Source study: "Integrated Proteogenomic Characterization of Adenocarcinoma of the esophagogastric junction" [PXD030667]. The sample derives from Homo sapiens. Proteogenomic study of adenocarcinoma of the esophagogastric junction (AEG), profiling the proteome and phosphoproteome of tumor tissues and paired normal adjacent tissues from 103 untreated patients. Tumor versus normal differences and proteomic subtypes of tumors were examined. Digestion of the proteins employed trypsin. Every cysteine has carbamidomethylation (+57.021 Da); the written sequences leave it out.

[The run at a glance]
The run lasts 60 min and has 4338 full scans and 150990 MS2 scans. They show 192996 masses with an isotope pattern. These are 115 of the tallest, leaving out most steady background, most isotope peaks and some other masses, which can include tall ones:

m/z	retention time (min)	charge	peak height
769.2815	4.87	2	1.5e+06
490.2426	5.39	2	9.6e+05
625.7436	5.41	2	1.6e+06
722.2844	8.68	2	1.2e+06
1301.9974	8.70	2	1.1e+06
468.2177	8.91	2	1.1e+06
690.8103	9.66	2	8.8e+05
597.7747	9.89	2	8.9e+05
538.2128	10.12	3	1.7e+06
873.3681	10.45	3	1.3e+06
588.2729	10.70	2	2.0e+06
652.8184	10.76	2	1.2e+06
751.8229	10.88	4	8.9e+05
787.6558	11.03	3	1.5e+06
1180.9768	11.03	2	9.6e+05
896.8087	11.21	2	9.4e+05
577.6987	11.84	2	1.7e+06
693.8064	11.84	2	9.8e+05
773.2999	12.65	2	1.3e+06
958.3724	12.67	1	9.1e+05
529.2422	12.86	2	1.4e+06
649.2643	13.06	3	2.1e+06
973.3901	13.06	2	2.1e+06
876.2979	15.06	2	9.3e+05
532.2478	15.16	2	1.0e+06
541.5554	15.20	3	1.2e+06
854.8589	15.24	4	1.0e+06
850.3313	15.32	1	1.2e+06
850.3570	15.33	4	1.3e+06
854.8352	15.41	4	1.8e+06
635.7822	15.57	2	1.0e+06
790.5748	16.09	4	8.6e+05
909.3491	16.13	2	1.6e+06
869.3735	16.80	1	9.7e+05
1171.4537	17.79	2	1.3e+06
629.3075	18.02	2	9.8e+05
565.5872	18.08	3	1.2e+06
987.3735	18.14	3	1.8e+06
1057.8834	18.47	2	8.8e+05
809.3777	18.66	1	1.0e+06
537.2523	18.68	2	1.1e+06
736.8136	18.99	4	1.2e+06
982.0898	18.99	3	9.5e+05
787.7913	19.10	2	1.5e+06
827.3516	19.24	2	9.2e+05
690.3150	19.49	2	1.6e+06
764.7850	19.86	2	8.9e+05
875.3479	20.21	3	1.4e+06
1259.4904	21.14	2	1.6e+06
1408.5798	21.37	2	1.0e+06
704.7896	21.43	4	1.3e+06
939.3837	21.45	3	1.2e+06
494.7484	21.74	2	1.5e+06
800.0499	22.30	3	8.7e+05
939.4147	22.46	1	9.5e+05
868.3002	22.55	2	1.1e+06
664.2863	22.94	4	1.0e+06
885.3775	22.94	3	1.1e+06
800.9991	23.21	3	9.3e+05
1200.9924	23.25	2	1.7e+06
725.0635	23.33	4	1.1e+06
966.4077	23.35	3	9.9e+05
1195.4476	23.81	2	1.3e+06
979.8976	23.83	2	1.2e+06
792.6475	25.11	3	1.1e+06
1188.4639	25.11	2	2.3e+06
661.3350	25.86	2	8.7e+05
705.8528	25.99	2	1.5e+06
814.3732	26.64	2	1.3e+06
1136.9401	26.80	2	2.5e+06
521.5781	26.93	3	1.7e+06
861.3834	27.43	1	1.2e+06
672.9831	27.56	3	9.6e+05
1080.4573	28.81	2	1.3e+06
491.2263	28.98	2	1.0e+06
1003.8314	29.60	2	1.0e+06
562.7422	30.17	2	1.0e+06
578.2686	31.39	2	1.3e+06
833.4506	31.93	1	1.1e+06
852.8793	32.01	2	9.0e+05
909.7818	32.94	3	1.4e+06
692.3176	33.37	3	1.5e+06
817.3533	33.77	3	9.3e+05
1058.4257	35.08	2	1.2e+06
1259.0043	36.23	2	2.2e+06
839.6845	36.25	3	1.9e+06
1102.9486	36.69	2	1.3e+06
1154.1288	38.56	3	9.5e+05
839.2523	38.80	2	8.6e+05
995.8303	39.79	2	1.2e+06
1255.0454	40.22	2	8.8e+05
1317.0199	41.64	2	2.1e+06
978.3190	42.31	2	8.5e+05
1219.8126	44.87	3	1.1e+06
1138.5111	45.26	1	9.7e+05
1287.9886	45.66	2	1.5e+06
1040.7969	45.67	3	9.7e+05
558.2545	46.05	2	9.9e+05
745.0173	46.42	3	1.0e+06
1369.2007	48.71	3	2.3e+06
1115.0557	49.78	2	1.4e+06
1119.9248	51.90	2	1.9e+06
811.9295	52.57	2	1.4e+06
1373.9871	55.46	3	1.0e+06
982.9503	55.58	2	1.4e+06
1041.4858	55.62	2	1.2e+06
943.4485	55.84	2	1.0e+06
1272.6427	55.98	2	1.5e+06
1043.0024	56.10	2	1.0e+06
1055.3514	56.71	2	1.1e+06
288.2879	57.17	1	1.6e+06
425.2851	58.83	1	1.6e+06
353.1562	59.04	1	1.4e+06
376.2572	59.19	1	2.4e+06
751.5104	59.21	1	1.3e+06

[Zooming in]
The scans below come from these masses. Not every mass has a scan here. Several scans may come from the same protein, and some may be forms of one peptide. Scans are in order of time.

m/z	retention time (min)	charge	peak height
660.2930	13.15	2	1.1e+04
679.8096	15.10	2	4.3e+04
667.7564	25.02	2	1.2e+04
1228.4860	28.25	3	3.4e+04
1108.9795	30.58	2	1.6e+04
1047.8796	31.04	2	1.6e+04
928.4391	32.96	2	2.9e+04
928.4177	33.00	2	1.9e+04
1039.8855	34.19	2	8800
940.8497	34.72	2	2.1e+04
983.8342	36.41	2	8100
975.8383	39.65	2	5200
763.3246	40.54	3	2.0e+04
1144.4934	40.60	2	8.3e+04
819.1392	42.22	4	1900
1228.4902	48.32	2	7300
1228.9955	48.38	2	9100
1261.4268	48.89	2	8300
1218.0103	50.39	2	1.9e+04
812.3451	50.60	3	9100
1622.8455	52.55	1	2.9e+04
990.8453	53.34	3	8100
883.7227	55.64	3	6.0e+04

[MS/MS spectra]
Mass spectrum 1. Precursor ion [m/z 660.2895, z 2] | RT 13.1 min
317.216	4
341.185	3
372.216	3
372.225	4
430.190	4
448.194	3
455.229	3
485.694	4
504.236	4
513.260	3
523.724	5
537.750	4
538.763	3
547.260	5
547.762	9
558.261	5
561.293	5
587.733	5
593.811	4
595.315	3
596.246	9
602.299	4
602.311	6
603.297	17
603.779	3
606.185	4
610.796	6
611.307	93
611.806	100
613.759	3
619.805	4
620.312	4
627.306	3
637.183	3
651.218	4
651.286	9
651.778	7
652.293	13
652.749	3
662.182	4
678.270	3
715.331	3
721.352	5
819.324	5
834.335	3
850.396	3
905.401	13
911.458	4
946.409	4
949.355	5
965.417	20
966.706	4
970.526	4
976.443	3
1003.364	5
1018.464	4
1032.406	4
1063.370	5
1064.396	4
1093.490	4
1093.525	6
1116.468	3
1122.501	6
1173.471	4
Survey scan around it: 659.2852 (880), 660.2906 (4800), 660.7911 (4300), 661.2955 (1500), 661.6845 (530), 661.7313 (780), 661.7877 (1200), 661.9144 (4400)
Possible identities: {"KKDEGS[Phospho]YDLGK": "99%"}
From: Syndecan-4 (SDC4, P31431)
Annotation: 317.216 y3, 372.225 b3, 430.190 int. KDEG, 547.260 y10-H3PO4++, 587.733 y10-NH3++, 595.315 y5, 596.246 y10++, 611.307 precursor-H3PO4++, 611.806 precursor-H3PO4++ 13C, 627.306 b6-H3PO4, 651.286 precursor-H2O++, 651.778 precursor-NH3++, 721.352 y7-H3PO4, 819.324 y7, 850.396 y8-H3PO4, 905.401 b8-H3PO4, 965.417 y9-H3PO4, 1003.364 b8, 1018.464 b9-H3PO4, 1063.370 y9, 1093.525 y10-H3PO4, 1116.468 b9, 1173.471 b10

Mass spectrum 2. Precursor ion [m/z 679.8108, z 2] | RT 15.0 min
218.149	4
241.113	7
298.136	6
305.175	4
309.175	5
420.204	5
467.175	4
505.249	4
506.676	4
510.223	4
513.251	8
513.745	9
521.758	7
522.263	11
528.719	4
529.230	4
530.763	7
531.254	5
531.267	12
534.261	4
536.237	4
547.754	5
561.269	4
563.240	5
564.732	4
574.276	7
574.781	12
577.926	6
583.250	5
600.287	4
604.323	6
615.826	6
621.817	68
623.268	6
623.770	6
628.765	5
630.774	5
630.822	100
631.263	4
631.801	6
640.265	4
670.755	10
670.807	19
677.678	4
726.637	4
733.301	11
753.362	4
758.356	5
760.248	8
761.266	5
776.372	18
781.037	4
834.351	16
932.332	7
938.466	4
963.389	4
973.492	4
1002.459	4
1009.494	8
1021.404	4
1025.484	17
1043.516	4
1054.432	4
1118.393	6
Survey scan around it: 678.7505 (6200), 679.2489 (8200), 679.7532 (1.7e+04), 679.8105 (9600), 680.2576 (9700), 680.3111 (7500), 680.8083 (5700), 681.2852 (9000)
Possible identities: {"LSSS[Phospho]KENLDASK": "80%", "LSS[Phospho]SKENLDASK": "15%"}
The site of the modification is ambiguous.
From: Ubiquitin carboxyl-terminal hydrolase 32 (USP32, Q8NFA0)
Annotation, assuming the first: 305.175 y3, 420.204 y4, 530.763 y10-H3PO4++, 536.237 y9++, 563.240 b10++, 574.276 y11-H3PO4++, 583.250 b5, 623.268 y11++, 623.770 y11++ 13C, 630.822 precursor-H3PO4++, 670.807 precursor-H2O++, 758.356 y7-H2O, 776.372 y7, 973.492 y9-H3PO4, 1054.432 b9

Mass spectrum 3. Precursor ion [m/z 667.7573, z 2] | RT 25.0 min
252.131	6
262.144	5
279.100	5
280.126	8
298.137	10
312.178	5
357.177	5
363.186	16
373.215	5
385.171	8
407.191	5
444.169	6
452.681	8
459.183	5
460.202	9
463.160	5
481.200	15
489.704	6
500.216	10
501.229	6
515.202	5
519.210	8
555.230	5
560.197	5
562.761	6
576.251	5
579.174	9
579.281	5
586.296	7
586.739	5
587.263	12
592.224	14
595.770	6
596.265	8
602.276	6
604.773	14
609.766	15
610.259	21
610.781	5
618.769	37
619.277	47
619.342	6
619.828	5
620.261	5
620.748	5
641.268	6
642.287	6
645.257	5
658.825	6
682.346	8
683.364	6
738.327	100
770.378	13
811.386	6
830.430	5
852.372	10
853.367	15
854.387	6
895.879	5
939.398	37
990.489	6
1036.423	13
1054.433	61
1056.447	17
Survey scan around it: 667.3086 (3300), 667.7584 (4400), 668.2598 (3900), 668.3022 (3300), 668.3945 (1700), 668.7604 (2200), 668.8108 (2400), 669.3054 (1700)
Possible identities: {"S[Phospho]IDSNPYDTDK": "99%"}
From: Vesicle-fusing ATPase (NSF, P46459)
Annotation: 262.144 y2, 298.137 b3-H3PO4, 363.186 y3, 385.171 b4-H3PO4, 460.202 y4-H2O, 519.210 y9-NH3++, 579.174 b5-H2O, 592.224 int. PYDTD, 596.265 b6-H3PO4, 618.769 precursor-H3PO4++, 641.268 y5, 738.327 y6, 852.372 y7, 939.398 y8, 1036.423 y9-H2O, 1054.433 y9

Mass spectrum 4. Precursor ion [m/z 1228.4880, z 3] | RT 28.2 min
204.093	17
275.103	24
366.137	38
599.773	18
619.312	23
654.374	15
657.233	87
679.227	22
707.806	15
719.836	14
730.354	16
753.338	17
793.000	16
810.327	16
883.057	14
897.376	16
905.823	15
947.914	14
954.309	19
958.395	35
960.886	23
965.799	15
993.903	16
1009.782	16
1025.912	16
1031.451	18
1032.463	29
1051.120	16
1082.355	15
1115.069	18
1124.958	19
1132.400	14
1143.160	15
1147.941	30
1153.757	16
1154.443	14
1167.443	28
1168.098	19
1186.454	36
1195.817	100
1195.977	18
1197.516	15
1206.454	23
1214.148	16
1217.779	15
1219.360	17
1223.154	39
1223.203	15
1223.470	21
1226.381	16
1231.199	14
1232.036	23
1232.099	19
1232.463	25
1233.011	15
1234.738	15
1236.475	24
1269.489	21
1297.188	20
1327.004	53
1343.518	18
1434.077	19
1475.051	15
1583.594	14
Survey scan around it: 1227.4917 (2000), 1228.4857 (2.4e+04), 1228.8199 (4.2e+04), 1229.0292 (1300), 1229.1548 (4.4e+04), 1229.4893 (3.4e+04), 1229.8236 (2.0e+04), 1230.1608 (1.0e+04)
Possible identities: {"KGPPTQELDRDS[Phospho]EEEEEEDDEDGEDEEEVPK": "45%", "KGPPT[Phospho]QELDRDSEEEEEEDDEDGEDEEEVPK": "15%"}
The site of the modification is ambiguous.
From: Genetic suppressor element 1 (GSE1, Q14687), if the peptide is right
Annotation, assuming the first: 619.312 b11++, 730.354 y6, 960.886 b16++, 1031.451 y9, 1195.817 precursor-H3PO4+++, 1195.977 b20-H2O++, 1232.463 y21-H3PO4++, 1269.489 b21++, 1327.004 b22++

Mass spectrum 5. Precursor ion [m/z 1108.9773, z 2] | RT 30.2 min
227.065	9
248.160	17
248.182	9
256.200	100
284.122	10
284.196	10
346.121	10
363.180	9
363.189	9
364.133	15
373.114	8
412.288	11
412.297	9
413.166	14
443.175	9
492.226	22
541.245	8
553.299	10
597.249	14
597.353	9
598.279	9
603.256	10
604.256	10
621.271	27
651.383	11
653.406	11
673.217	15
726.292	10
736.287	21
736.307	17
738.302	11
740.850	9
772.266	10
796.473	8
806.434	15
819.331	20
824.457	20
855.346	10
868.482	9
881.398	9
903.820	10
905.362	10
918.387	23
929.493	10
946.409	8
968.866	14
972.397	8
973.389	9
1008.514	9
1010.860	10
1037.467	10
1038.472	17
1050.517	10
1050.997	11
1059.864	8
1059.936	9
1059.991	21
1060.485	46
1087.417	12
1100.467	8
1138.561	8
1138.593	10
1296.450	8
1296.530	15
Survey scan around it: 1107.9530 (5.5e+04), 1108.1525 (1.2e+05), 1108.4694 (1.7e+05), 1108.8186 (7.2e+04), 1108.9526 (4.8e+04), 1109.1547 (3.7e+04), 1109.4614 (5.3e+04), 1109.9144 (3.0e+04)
Possible identities: none found

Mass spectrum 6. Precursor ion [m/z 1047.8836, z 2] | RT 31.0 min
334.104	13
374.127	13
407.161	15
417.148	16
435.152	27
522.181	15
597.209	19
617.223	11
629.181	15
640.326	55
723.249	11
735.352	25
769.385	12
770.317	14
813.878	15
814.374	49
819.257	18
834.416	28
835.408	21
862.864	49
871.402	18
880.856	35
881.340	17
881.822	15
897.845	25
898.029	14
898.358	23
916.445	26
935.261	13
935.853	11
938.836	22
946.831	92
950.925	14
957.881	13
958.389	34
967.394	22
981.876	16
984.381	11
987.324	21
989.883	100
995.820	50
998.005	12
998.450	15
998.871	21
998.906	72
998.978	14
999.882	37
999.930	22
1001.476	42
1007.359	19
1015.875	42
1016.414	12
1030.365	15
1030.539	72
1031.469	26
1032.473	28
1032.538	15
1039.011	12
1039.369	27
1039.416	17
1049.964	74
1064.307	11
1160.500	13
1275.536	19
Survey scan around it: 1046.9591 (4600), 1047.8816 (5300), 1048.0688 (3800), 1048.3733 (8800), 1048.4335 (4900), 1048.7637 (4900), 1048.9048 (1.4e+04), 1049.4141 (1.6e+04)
Possible identities: {"M[Oxidation]ADTSS[Phospho]MDEDFESDYKK": "60%", "M[Oxidation]ADTS[Phospho]SMDEDFESDYKK": "30%"}
The site of the modification is ambiguous.
From: Ubiquitin carboxyl-terminal hydrolase 32 (USP32, Q8NFA0)
Annotation, assuming the first: 334.104 b3, 407.161 a4, 417.148 b4-H2O, 435.152 b4, 522.181 b5, 640.326 y5, 769.385 y6, 881.340 y14++, 916.445 y7, 935.261 b8, 938.836 y15++, 998.906 precursor-H3PO4++, 1015.875 precursor-CH4SO++, 1031.469 y8, 1032.473 y8 13C, 1039.369 precursor-NH3++, 1064.307 b9, 1160.500 y9, 1275.536 y10

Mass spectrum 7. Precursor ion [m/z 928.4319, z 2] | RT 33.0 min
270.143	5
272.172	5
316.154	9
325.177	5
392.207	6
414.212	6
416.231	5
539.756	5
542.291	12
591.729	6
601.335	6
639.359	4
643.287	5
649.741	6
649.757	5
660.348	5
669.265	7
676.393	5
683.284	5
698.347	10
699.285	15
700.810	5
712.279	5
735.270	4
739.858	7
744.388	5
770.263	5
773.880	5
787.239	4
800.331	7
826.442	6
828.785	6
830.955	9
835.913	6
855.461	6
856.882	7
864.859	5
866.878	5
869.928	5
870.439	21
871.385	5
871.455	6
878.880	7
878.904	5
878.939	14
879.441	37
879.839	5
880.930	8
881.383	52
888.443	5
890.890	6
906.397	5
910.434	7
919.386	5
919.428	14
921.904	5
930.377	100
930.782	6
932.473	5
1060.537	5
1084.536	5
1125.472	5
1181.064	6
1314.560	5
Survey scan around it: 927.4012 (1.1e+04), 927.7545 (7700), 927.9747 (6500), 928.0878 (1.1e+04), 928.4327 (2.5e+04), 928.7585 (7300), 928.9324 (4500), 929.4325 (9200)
Possible identities: {"KVDAQSS[Phospho]AGEEDVLLSK": "40%", "KVDAQS[Phospho]SAGEEDVLLSK": "15%"}
The site of the modification is ambiguous.
From: Ubiquitin carboxyl-terminal hydrolase 32 (USP32, Q8NFA0), if the peptide is right
Annotation, assuming the first: 542.291 b5, 591.729 b11++, 698.347 b7-H3PO4, 879.441 precursor-H3PO4++, 919.428 precursor-H2O++, 1060.537 y10, 1314.560 y12

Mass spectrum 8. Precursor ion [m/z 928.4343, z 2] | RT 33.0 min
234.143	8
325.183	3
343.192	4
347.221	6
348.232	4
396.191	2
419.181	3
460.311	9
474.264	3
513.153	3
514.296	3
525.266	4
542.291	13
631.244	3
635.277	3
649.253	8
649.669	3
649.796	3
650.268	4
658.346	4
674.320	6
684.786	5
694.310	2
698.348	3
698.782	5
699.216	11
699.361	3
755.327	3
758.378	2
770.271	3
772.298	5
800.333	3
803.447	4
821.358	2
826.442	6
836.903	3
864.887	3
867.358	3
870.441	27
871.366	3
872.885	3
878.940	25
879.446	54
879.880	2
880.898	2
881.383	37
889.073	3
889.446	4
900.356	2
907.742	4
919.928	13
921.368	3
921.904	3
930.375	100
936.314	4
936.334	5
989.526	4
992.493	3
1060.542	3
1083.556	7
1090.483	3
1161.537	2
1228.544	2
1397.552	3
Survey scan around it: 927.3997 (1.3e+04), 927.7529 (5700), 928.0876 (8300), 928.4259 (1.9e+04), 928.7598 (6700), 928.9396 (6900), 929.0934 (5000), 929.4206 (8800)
Possible identities: {"KVDAQSS[Phospho]AGEEDVLLSK": "60%", "KVDAQS[Phospho]SAGEEDVLLSK": "40%"}
The site of the modification is ambiguous.
From: Ubiquitin carboxyl-terminal hydrolase 32 (USP32, Q8NFA0)
Annotation, assuming the first: 234.143 y2, 325.183 b3-H2O, 343.192 b3, 460.311 y4, 514.296 a5, 525.266 b5-NH3, 542.291 b5, 649.253 b12++, 649.796 b13-H3PO4++, 698.348 b7-H3PO4, 698.782 b13++, 755.327 b14++, 803.447 y7, 867.358 b8, 879.446 precursor-H3PO4++, 919.928 precursor-NH3++, 1060.542 y10

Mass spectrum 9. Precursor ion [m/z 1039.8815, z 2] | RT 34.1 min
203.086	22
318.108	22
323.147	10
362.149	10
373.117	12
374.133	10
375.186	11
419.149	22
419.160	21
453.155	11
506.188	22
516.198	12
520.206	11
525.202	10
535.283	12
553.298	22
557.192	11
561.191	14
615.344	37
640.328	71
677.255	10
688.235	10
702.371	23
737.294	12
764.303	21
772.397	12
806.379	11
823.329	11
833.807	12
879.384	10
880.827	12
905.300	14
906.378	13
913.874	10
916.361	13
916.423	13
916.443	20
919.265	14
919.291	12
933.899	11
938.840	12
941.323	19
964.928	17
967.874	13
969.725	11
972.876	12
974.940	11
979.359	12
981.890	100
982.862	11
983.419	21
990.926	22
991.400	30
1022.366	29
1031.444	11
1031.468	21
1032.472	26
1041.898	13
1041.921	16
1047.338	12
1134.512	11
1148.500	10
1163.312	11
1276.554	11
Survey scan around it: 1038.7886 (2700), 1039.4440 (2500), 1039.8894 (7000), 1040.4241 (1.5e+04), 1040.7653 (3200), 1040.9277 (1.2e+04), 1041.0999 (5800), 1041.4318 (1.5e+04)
Possible identities: {"MADTSS[Phospho]MDEDFESDYKK": "70%", "MADTS[Phospho]SMDEDFESDYKK": "25%"}
The site of the modification is ambiguous.
From: Ubiquitin carboxyl-terminal hydrolase 32 (USP32, Q8NFA0)
Annotation, assuming the first: 203.086 b2, 318.108 b3, 419.160 b4, 506.188 b5, 535.283 y4-H2O, 553.298 y4, 640.328 y5, 916.443 y7, 919.265 b8, 938.840 y15++, 1031.468 y8, 1032.472 y8 13C, 1163.312 b10

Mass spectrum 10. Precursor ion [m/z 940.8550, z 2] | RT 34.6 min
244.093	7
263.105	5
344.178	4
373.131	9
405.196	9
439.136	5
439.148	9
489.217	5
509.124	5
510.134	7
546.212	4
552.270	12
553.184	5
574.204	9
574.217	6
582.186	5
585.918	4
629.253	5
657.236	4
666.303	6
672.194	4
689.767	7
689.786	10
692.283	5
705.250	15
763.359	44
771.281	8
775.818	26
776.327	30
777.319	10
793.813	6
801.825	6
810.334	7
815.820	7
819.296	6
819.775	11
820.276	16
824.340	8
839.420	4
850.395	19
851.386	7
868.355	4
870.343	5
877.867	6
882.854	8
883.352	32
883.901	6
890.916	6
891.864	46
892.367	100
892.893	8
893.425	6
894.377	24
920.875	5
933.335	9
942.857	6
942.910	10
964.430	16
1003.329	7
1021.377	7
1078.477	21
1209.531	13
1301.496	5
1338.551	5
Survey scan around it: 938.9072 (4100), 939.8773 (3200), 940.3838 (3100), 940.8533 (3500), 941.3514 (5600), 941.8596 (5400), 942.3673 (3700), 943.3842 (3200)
Possible identities: {"YS[Phospho]PDEMNNSPNFEEK": "99%"}
From: Genetic suppressor element 1 (GSE1, Q14687)
Annotation: 405.196 y3, 509.124 int. S[Phospho]PDE, 552.270 y4, 574.217 b5-H3PO4, 666.303 y5, 672.194 b5, 705.250 b6-H3PO4, 763.359 y6, 775.818 y13++, 810.334 y14-H3PO4++, 819.296 b7-H3PO4, 850.395 y7, 891.864 precursor-H3PO4++, 933.335 b8-H3PO4, 964.430 y8, 1078.477 y9, 1209.531 y10, 1338.551 y11

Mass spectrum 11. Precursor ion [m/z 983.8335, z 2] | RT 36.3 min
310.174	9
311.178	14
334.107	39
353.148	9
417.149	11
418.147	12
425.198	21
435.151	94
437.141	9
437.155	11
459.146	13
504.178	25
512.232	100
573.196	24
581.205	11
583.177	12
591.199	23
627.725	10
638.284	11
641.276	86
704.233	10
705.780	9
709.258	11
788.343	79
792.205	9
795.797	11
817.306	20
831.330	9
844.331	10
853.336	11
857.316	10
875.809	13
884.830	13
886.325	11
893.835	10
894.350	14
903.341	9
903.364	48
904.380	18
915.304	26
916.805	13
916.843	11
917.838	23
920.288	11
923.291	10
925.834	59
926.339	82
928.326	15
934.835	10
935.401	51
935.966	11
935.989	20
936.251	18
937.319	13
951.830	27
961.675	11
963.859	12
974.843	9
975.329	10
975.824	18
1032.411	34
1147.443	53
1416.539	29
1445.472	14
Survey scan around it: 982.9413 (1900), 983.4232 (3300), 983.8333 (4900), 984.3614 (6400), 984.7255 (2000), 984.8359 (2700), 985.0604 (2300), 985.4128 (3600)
Possible identities: {"M[Oxidation]ADTSS[Phospho]MDEDFESDYK": "90%", "M[Oxidation]ADTS[Phospho]SMDEDFESDYK": "10%"}
The site of the modification is ambiguous.
From: Ubiquitin carboxyl-terminal hydrolase 32 (USP32, Q8NFA0)
Annotation, assuming the first: 310.174 y2, 334.107 b3, 417.149 b4-H2O, 425.198 y3, 435.151 b4, 504.178 b5-H2O, 512.232 y4, 591.199 b6-H3PO4, 641.276 y5, 788.343 y6, 886.325 y7-NH3, 903.364 y7, 934.835 precursor-H3PO4++, 951.830 precursor-CH4SO++, 975.329 precursor-NH3++, 975.824 precursor-NH3++ 13C, 1032.411 y8, 1147.443 y9, 1445.472 y11

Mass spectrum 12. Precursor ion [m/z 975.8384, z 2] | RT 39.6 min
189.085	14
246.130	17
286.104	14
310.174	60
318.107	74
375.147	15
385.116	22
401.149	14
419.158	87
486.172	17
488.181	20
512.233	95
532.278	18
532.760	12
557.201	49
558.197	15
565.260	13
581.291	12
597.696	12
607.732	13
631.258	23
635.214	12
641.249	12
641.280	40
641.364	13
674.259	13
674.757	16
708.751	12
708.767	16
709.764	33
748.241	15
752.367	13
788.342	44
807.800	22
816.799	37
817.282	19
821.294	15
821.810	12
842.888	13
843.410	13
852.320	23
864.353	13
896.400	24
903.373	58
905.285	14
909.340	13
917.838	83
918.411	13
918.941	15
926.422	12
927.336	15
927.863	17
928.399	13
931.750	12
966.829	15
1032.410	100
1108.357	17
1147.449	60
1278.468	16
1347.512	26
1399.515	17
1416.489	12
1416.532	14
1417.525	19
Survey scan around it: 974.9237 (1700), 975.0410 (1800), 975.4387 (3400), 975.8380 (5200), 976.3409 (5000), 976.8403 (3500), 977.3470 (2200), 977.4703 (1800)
Relative to scan 11, the neutral mass is about 15.99 Da lighter. The peaks in common include scan 11's y2, y4, y5, y6, y7, y8 and y9. Moved by the same mass: that scan's b4 to 419.158.
Possible identities: {"MADTSS[Phospho]MDEDFESDYK": "75%", "MADTS[Phospho]SMDEDFESDYK": "20%"}
The site of the modification is ambiguous.
From: Ubiquitin carboxyl-terminal hydrolase 32 (USP32, Q8NFA0)
Annotation, assuming the first: 189.085 int. TS, 310.174 y2, 318.107 b3, 375.147 int. ADTS, 401.149 b4-H2O, 419.158 b4, 488.181 b5-H2O, 512.233 y4, 641.280 y5, 674.259 y11-H3PO4++, 674.757 y11-H3PO4++ 13C, 788.342 y6, 817.282 y13++, 903.373 y7, 966.829 precursor-H2O++, 1032.410 y8, 1147.449 y9, 1278.468 y10, 1347.512 y11-H3PO4

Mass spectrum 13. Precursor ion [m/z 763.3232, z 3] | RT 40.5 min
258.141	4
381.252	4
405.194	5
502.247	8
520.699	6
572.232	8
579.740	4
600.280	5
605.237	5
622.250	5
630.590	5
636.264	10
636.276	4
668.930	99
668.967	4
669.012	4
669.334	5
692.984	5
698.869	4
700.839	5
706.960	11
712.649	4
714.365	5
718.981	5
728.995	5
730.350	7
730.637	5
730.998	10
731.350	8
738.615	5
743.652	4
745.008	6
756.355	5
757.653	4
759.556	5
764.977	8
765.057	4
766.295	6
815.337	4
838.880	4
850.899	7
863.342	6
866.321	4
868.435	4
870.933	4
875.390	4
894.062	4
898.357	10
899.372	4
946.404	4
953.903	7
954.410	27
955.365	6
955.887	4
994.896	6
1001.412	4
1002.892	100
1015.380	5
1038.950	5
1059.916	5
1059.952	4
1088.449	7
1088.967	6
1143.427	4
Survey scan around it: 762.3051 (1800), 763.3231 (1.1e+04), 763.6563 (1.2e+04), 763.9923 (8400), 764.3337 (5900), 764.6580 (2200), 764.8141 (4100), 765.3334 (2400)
Possible identities: {"LGIPDENFEDHSAPPS[Phospho]PEEK": "90%"}
From: Mitogen-activated protein kinase kinase kinase 5 (MAP3K5, Q99683)
Annotation: 258.141 y2-H2O, 405.194 y3, 502.247 y4, 579.740 y10++, 668.930 y17+++, 757.653 precursor-NH3+++, 766.295 y6, 863.342 y7, 953.903 y17-H3PO4++, 1002.892 y17++, 1038.950 y19-H3PO4++

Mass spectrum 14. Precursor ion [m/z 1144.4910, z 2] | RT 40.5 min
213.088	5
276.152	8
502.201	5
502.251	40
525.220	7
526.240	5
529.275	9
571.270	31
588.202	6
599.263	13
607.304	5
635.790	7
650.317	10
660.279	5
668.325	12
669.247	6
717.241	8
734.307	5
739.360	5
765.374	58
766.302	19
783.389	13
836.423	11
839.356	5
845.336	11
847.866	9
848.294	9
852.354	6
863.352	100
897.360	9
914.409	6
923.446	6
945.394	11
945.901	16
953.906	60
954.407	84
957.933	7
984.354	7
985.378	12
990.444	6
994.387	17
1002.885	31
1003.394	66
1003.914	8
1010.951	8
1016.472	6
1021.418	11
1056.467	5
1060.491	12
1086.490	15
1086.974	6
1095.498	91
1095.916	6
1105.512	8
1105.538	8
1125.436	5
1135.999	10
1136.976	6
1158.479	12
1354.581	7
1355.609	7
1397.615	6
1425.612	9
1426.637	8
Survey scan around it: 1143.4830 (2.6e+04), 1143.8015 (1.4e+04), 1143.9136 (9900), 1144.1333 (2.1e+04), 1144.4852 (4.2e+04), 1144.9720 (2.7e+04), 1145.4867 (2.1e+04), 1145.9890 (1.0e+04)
The same neutral mass as scan 13, in a different charge state and at about the same time. Recurring here: that scan's y4, y6, y7 and y17++.
Possible identities: {"LGIPDENFEDHSAPPS[Phospho]PEEK": "99%"}
From: Mitogen-activated protein kinase kinase kinase 5 (MAP3K5, Q99683)
Annotation: 213.088 int. PD, 276.152 y2, 502.251 y4, 571.270 y5-H3PO4, 588.202 int. PPS[Phospho]PE, 607.304 b6-H2O, 668.325 y6-H3PO4, 669.247 y5, 739.360 b7, 765.374 y7-H3PO4, 766.302 y6, 836.423 y8-H3PO4, 845.336 y7-H2O, 847.866 y15-H3PO4++, 863.352 y7, 923.446 y9-H3PO4, 953.906 y17-H3PO4++, 954.407 y17-H3PO4++ 13C, 957.933 b18-H3PO4++, 994.387 y17-NH3++, 1002.885 y17++, 1003.394 y9-H2O, 1021.418 y9, 1060.491 y10-H3PO4, 1095.498 precursor-H3PO4++, 1158.479 y10, 1354.581 b12, 1425.612 b13

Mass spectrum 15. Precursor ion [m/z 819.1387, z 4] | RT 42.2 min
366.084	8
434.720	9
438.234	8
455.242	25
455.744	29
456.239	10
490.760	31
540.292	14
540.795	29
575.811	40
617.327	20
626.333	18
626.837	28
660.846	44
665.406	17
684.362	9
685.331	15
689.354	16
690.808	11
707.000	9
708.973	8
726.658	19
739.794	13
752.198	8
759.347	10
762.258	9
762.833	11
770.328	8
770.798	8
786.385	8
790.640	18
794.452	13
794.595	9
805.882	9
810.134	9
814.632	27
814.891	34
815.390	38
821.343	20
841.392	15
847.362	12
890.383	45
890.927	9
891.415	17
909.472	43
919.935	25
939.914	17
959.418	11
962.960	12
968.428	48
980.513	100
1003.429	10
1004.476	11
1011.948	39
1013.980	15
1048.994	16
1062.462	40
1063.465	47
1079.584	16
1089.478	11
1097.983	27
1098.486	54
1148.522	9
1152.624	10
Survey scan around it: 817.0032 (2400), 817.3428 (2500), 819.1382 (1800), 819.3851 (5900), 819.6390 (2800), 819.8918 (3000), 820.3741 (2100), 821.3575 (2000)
Possible identities: {"RPQAVIEDAVATSGVSTLS[Phospho]STVSHDSQSAHR": "25%", "RPQAVIEDAVATSGVSTLSSTVS[Phospho]HDSQSAHR": "25%", "RPQAVIEDAVATSGVSTLSS[Phospho]TVSHDSQSAHR": "25%", "RPQAVIEDAVATSGVSTLSST[Phospho]VSHDSQSAHR": "10%"}
The site of the modification is ambiguous.
From: Mitogen-activated protein kinase kinase kinase 5 (MAP3K5, Q99683), if the peptide is right
Annotation, assuming the first: 455.242 b8++, 455.744 b8++ 13C, 490.760 b9++, 540.292 b10++, 575.811 b11++, 617.327 b12-H2O++, 626.333 b12++, 660.846 b13-H2O++, 665.406 b6, 685.331 y6, 689.354 b14-H2O++, 690.808 y13-H3PO4++, 739.794 y13++, 794.452 b7, 814.632 precursor-H2O++++, 814.891 precursor-NH3++++, 841.392 y16-H3PO4++, 890.383 y16++, 890.927 y17-H3PO4++, 909.472 b8, 939.914 y17++, 959.418 y18-H2O++, 962.960 y19-H3PO4++, 968.428 y18++, 980.513 b9, 1003.429 y19-NH3++, 1011.948 y19++, 1048.994 y21-H3PO4++, 1062.462 y20++, 1079.584 b10, 1089.478 y21-NH3++, 1097.983 y21++, 1098.486 y21++ 13C

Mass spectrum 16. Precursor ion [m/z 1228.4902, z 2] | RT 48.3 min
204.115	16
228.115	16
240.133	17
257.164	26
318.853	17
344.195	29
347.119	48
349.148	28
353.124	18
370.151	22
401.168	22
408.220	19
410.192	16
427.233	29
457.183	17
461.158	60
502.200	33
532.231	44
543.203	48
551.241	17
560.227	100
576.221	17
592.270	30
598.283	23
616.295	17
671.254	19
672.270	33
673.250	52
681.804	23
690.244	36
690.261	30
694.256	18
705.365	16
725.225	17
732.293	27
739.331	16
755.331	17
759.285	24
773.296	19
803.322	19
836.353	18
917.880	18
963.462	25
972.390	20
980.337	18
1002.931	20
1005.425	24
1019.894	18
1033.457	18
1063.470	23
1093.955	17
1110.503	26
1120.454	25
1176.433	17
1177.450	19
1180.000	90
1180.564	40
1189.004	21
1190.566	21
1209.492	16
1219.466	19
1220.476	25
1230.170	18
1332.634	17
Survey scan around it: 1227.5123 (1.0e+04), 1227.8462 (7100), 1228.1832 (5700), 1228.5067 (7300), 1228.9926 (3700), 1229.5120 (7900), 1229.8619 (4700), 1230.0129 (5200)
Possible identities: {"WCNVQSTQDEFEELTM[Oxidation]S[Phospho]QK": "90%"}
From: Deoxycytidine kinase (DCK, P27707)
Annotation: 344.195 y3-H3PO4, 347.119 b2, 461.158 b3, 532.231 a4, 543.203 b4-NH3, 560.227 b4, 592.270 y5-H3PO4, 671.254 b5-NH3, 690.261 y5, 705.365 y6-H3PO4, 803.322 y6, 963.462 y8-H3PO4, 1110.503 y9-H3PO4, 1219.466 precursor-H2O++

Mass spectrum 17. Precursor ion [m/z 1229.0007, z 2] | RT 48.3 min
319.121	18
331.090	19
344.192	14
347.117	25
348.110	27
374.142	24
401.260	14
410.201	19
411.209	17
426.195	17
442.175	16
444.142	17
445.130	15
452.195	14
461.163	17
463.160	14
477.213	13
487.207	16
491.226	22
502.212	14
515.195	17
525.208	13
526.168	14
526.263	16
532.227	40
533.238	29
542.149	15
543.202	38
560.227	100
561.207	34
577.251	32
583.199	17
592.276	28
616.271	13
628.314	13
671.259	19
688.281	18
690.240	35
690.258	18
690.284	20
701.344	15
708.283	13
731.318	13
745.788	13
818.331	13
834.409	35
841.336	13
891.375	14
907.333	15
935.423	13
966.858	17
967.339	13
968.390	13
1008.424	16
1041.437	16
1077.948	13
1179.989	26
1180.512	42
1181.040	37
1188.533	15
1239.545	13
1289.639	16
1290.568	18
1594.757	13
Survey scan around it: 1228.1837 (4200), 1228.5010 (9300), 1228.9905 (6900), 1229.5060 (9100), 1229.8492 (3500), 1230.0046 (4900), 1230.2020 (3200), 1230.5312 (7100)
Possible identities: {"WCNVQSTQDEFEELTM[Oxidation]S[Phospho]QK selected as M+1": "95%"}
From: Deoxycytidine kinase (DCK, P27707)
Annotation: 319.121 a2, 344.192 y3-H3PO4, 347.117 b2, 442.175 y3, 444.142 b3-NH3, 461.163 b3, 491.226 y4-H3PO4, 525.208 y4-CH4SO, 543.202 b4-NH3, 560.227 b4, 592.276 y5-H3PO4, 671.259 b5-NH3, 688.281 b5, 690.258 y5, 834.409 y7-H3PO4, 841.336 y13++, 1239.545 y10-H3PO4

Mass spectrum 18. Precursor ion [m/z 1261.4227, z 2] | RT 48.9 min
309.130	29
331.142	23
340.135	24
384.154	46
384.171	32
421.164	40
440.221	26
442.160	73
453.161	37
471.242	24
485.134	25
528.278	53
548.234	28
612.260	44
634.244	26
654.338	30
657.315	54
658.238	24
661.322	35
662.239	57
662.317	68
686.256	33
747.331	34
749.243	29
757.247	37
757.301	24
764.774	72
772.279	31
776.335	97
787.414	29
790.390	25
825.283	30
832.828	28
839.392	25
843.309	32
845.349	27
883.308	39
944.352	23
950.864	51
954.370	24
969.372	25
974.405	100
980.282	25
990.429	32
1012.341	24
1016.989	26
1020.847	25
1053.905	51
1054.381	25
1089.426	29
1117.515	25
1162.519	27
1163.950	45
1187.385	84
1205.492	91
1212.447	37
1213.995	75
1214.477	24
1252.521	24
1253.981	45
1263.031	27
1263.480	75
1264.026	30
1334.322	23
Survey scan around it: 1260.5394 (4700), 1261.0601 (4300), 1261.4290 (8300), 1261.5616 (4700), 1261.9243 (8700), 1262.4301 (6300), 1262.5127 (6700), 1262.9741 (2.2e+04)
Possible identities: {"GYYYDLDDS[Phospho]YDES[Phospho]DEEEVR": "95%"}
From: Genetic suppressor element 1 (GSE1, Q14687)
Annotation: 384.154 b3, 442.160 int. YYD, 661.322 y5, 662.239 b5, 776.335 y6, 825.283 y13-H3PO4++, 845.349 y7-H3PO4, 974.405 y8-H3PO4, 1020.847 y16-H3PO4++, 1054.381 y8-H2O, 1089.426 y9-H3PO4, 1212.447 precursor-H3PO4++, 1252.521 y10-H3PO4

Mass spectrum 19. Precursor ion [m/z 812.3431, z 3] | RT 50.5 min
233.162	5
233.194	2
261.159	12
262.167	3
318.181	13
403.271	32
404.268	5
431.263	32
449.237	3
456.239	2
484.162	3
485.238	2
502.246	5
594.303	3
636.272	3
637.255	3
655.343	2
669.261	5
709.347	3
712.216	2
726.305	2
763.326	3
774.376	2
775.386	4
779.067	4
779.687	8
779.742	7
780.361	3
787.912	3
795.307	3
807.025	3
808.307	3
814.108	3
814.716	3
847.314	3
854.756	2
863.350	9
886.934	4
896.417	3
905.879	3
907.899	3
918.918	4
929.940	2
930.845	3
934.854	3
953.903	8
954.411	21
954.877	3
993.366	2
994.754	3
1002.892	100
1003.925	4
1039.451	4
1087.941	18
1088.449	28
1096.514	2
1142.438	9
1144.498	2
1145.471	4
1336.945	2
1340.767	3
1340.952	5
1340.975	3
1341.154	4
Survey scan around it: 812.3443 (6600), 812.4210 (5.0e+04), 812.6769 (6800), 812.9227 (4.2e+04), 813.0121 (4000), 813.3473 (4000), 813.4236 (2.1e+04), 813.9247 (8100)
Relative to scan 14, this peptide measures about 147.04 Da heavier. Recurring here: that scan's y4, y7 and y17++.
Possible identities: {"FLGIPDENFEDHSAPPS[Phospho]PEEK": "90%"}
From: Mitogen-activated protein kinase kinase kinase 5 (MAP3K5, Q99683)
Annotation: 233.162 a2, 261.159 b2, 318.181 b3, 403.271 a4, 431.263 b4, 502.246 y4, 637.255 y11++, 763.326 y20+++, 779.687 precursor-H3PO4+++, 863.350 y7, 953.903 y17-H3PO4++, 1002.892 y17++, 1087.941 y19++, 1088.449 y19++ 13C, 1144.498 y20++

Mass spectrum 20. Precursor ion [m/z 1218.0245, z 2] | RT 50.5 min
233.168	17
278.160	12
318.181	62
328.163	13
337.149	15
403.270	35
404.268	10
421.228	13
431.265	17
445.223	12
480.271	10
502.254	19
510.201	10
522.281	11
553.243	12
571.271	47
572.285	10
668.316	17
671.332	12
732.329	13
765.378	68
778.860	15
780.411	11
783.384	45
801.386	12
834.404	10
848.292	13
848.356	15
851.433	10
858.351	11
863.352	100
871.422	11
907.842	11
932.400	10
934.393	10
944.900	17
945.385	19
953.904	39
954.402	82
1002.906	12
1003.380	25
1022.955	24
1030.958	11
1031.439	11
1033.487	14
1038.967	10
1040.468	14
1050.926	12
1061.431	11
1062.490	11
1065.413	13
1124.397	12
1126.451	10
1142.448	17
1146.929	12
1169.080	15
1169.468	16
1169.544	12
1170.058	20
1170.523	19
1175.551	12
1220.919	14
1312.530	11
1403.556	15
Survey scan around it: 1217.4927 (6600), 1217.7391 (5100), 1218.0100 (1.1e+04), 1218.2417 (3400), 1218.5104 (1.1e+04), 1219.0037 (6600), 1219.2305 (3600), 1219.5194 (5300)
The same neutral mass as scan 19, at another charge and at about the same time. Shared peaks include that scan's b3, b4, y4, y7 and y17++.
Possible identities: {"FLGIPDENFEDHSAPPS[Phospho]PEEK": "99%"}
From: Mitogen-activated protein kinase kinase kinase 5 (MAP3K5, Q99683)
Annotation: 233.168 a2, 318.181 b3, 403.270 a4, 431.265 b4, 502.254 y4, 571.271 y5-H3PO4, 668.316 y6-H3PO4, 765.378 y7-H3PO4, 863.352 y7, 934.393 y8, 953.904 y17-H3PO4++, 954.402 y17-H3PO4++ 13C, 1002.906 y17++, 1033.487 b9, 1038.967 y19-H3PO4++, 1050.926 y18-NH3++, 1175.551 y11-H3PO4

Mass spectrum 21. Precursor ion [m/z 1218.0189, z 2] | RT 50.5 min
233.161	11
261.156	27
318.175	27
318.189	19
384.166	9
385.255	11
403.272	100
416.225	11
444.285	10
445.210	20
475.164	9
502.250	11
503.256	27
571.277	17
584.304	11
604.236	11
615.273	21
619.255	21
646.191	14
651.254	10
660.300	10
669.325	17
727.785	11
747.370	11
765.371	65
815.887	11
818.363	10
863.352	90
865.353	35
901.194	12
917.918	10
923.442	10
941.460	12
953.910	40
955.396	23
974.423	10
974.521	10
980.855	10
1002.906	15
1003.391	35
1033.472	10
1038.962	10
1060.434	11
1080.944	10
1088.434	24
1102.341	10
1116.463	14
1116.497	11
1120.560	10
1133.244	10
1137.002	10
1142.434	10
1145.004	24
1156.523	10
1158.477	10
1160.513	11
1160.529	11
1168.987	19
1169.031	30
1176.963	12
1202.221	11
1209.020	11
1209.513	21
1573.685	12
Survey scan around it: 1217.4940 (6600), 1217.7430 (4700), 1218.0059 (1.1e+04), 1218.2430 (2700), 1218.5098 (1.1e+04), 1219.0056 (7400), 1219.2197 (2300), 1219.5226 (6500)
The same precursor as scan 20 and at about the same time. The peaks in common include scan 20's b3, y4, y7 and y17++.
Possible identities: {"FLGIPDENFEDHSAPPS[Phospho]PEEK": "90%"}
From: Mitogen-activated protein kinase kinase kinase 5 (MAP3K5, Q99683)
Annotation: 233.161 a2, 261.156 b2, 318.175 b3, 502.250 y4, 571.277 y5-H3PO4, 765.371 y7-H3PO4, 863.352 y7, 923.442 y9-H3PO4, 953.910 y17-H3PO4++, 1002.906 y17++, 1038.962 y19-H3PO4++, 1158.477 y10, 1169.031 precursor-H3PO4++, 1209.020 precursor-H2O++, 1209.513 precursor-NH3++

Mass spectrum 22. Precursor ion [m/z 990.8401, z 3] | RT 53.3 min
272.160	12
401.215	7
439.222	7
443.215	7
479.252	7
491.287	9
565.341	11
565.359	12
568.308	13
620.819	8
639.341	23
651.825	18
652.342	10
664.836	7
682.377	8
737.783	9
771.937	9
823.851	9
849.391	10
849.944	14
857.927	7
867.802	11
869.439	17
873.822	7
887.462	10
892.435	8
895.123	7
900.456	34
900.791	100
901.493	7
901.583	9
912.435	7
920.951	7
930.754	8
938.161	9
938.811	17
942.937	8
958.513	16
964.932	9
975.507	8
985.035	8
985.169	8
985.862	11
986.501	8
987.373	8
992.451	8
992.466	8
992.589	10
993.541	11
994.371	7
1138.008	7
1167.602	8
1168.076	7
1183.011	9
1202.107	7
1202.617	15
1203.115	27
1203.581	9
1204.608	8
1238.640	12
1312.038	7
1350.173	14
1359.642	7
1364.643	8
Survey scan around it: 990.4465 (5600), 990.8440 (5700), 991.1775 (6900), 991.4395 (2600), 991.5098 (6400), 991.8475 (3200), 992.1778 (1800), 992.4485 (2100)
Possible identities: {"ASLPQAATFGELSGPLKPGS[Phospho]PYRPPVPR": "90%"}
From: Genetic suppressor element 1 (GSE1, Q14687)
Annotation: 272.160 b3, 479.252 b5-H2O, 491.287 y8++, 565.341 y5, 568.308 b6, 639.341 b7, 651.825 y11++, 771.937 y14-H3PO4++, 869.439 b9-H2O, 887.462 b9, 900.456 y25+++, 900.791 y25+++ 13C, 985.169 precursor-NH3+++, 986.501 b20-H2O++, 993.541 y19-H3PO4++, 1202.107 y22++, 1202.617 y22++ 13C, 1203.115 b24-H3PO4++, 1203.581 b23++, 1350.173 b26++

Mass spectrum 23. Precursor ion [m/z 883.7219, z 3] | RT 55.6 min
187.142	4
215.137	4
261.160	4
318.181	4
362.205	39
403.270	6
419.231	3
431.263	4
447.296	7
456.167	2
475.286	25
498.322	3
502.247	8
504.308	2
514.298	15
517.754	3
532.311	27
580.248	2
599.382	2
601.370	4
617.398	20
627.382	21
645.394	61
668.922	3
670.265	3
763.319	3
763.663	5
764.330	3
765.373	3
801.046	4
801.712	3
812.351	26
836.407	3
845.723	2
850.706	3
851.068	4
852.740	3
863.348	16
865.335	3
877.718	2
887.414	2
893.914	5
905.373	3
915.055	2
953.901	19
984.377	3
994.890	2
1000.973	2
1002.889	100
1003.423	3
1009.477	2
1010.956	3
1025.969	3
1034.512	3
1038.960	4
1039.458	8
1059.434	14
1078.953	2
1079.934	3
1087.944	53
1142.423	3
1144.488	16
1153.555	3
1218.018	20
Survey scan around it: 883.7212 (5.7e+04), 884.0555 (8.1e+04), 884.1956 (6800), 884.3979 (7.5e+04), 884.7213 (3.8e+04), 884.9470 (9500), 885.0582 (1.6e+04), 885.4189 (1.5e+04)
Compared with scan 20, this peptide measures about 214.11 Da heavier. The peaks in common include scan 20's y4, y7 and y17++.
Possible identities: {"TLFLGIPDENFEDHSAPPS[Phospho]PEEK": "90%"}
From: Mitogen-activated protein kinase kinase kinase 5 (MAP3K5, Q99683)
Annotation: 187.142 a2, 215.137 b2, 261.160 int. LF, 318.181 int. FLG, 362.205 b3, 431.263 int. LFLG, 447.296 a4, 456.167 int. PDEN, 475.286 b4, 502.247 y4, 514.298 b5-H2O, 532.311 b5, 617.398 a6, 627.382 b6-H2O, 645.394 b6, 765.373 y7-H3PO4, 812.351 y21+++, 836.407 y8-H3PO4, 851.068 precursor-H3PO4+++, 863.348 y7, 877.718 precursor-H2O+++, 893.914 b16++, 905.373 y16-H3PO4++, 953.901 y17-H3PO4++, 1002.889 y17++, 1038.960 y19-H3PO4++, 1039.458 y19-H3PO4++ 13C, 1059.434 y18++, 1087.944 y19++, 1144.488 y20++, 1218.018 y21++

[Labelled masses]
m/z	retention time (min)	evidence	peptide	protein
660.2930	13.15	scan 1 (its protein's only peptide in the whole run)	KKDEGS[Phospho]YDLGK	SDC4 (rests on one peptide)
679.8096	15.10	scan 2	LSSS[Phospho]KENLDASK (site uncertain)	USP32
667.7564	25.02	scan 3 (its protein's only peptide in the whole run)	S[Phospho]IDSNPYDTDK	NSF (rests on one peptide)
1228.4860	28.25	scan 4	KGPPTQELDRDS[Phospho]EEEEEEDDEDGEDEEEVPK (only a guess)	GSE1, if the peptide is right
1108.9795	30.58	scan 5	unassigned	-
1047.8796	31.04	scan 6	M[Oxidation]ADTSS[Phospho]MDEDFESDYKK (site uncertain)	USP32
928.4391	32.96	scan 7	KVDAQSS[Phospho]AGEEDVLLSK (only a guess)	USP32, if the peptide is right
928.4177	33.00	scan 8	KVDAQSS[Phospho]AGEEDVLLSK (site uncertain)	USP32
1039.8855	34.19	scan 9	MADTSS[Phospho]MDEDFESDYKK (site uncertain)	USP32
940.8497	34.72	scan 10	YS[Phospho]PDEMNNSPNFEEK	GSE1
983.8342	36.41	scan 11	M[Oxidation]ADTSS[Phospho]MDEDFESDYK (site uncertain)	USP32
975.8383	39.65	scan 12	MADTSS[Phospho]MDEDFESDYK (site uncertain)	USP32
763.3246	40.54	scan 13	LGIPDENFEDHSAPPS[Phospho]PEEK	MAP3K5
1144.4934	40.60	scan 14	LGIPDENFEDHSAPPS[Phospho]PEEK	MAP3K5
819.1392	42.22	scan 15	RPQAVIEDAVATSGVSTLS[Phospho]STVSHDSQSAHR (only a guess)	MAP3K5, if the peptide is right
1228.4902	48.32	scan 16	WCNVQSTQDEFEELTM[Oxidation]S[Phospho]QK	DCK
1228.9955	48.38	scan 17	WCNVQSTQDEFEELTM[Oxidation]S[Phospho]QK selected as M+1	DCK
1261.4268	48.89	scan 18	GYYYDLDDS[Phospho]YDES[Phospho]DEEEVR	GSE1
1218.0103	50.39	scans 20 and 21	FLGIPDENFEDHSAPPS[Phospho]PEEK	MAP3K5
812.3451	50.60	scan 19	FLGIPDENFEDHSAPPS[Phospho]PEEK	MAP3K5
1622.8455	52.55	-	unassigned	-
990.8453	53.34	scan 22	ASLPQAATFGELSGPLKPGS[Phospho]PYRPPVPR	GSE1
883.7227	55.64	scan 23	TLFLGIPDENFEDHSAPPS[Phospho]PEEK	MAP3K5

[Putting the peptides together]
- Scans 2, 6, 8, 9, 11 and 12: 4 peptides of Ubiquitin carboxyl-terminal hydrolase 32 (USP32, Q8NFA0). These scans cover residues 1344-1360, 1420-1431 and 1583-1599 of its 1604 residues. Scan 7 may belong here too.
- Scans 10, 18 and 22: 3 peptides of Genetic suppressor element 1 (GSE1, Q14687). These scans cover residues 691-718, 754-772 and 849-863 of its 1217 residues. Scan 4 may belong here too.
- Scans 13, 14, 19, 20, 21 and 23: 3 peptides of Mitogen-activated protein kinase kinase kinase 5 (MAP3K5, Q99683). These scans cover residues 1015-1037 of its 1374 residues. Scan 15 may belong here too.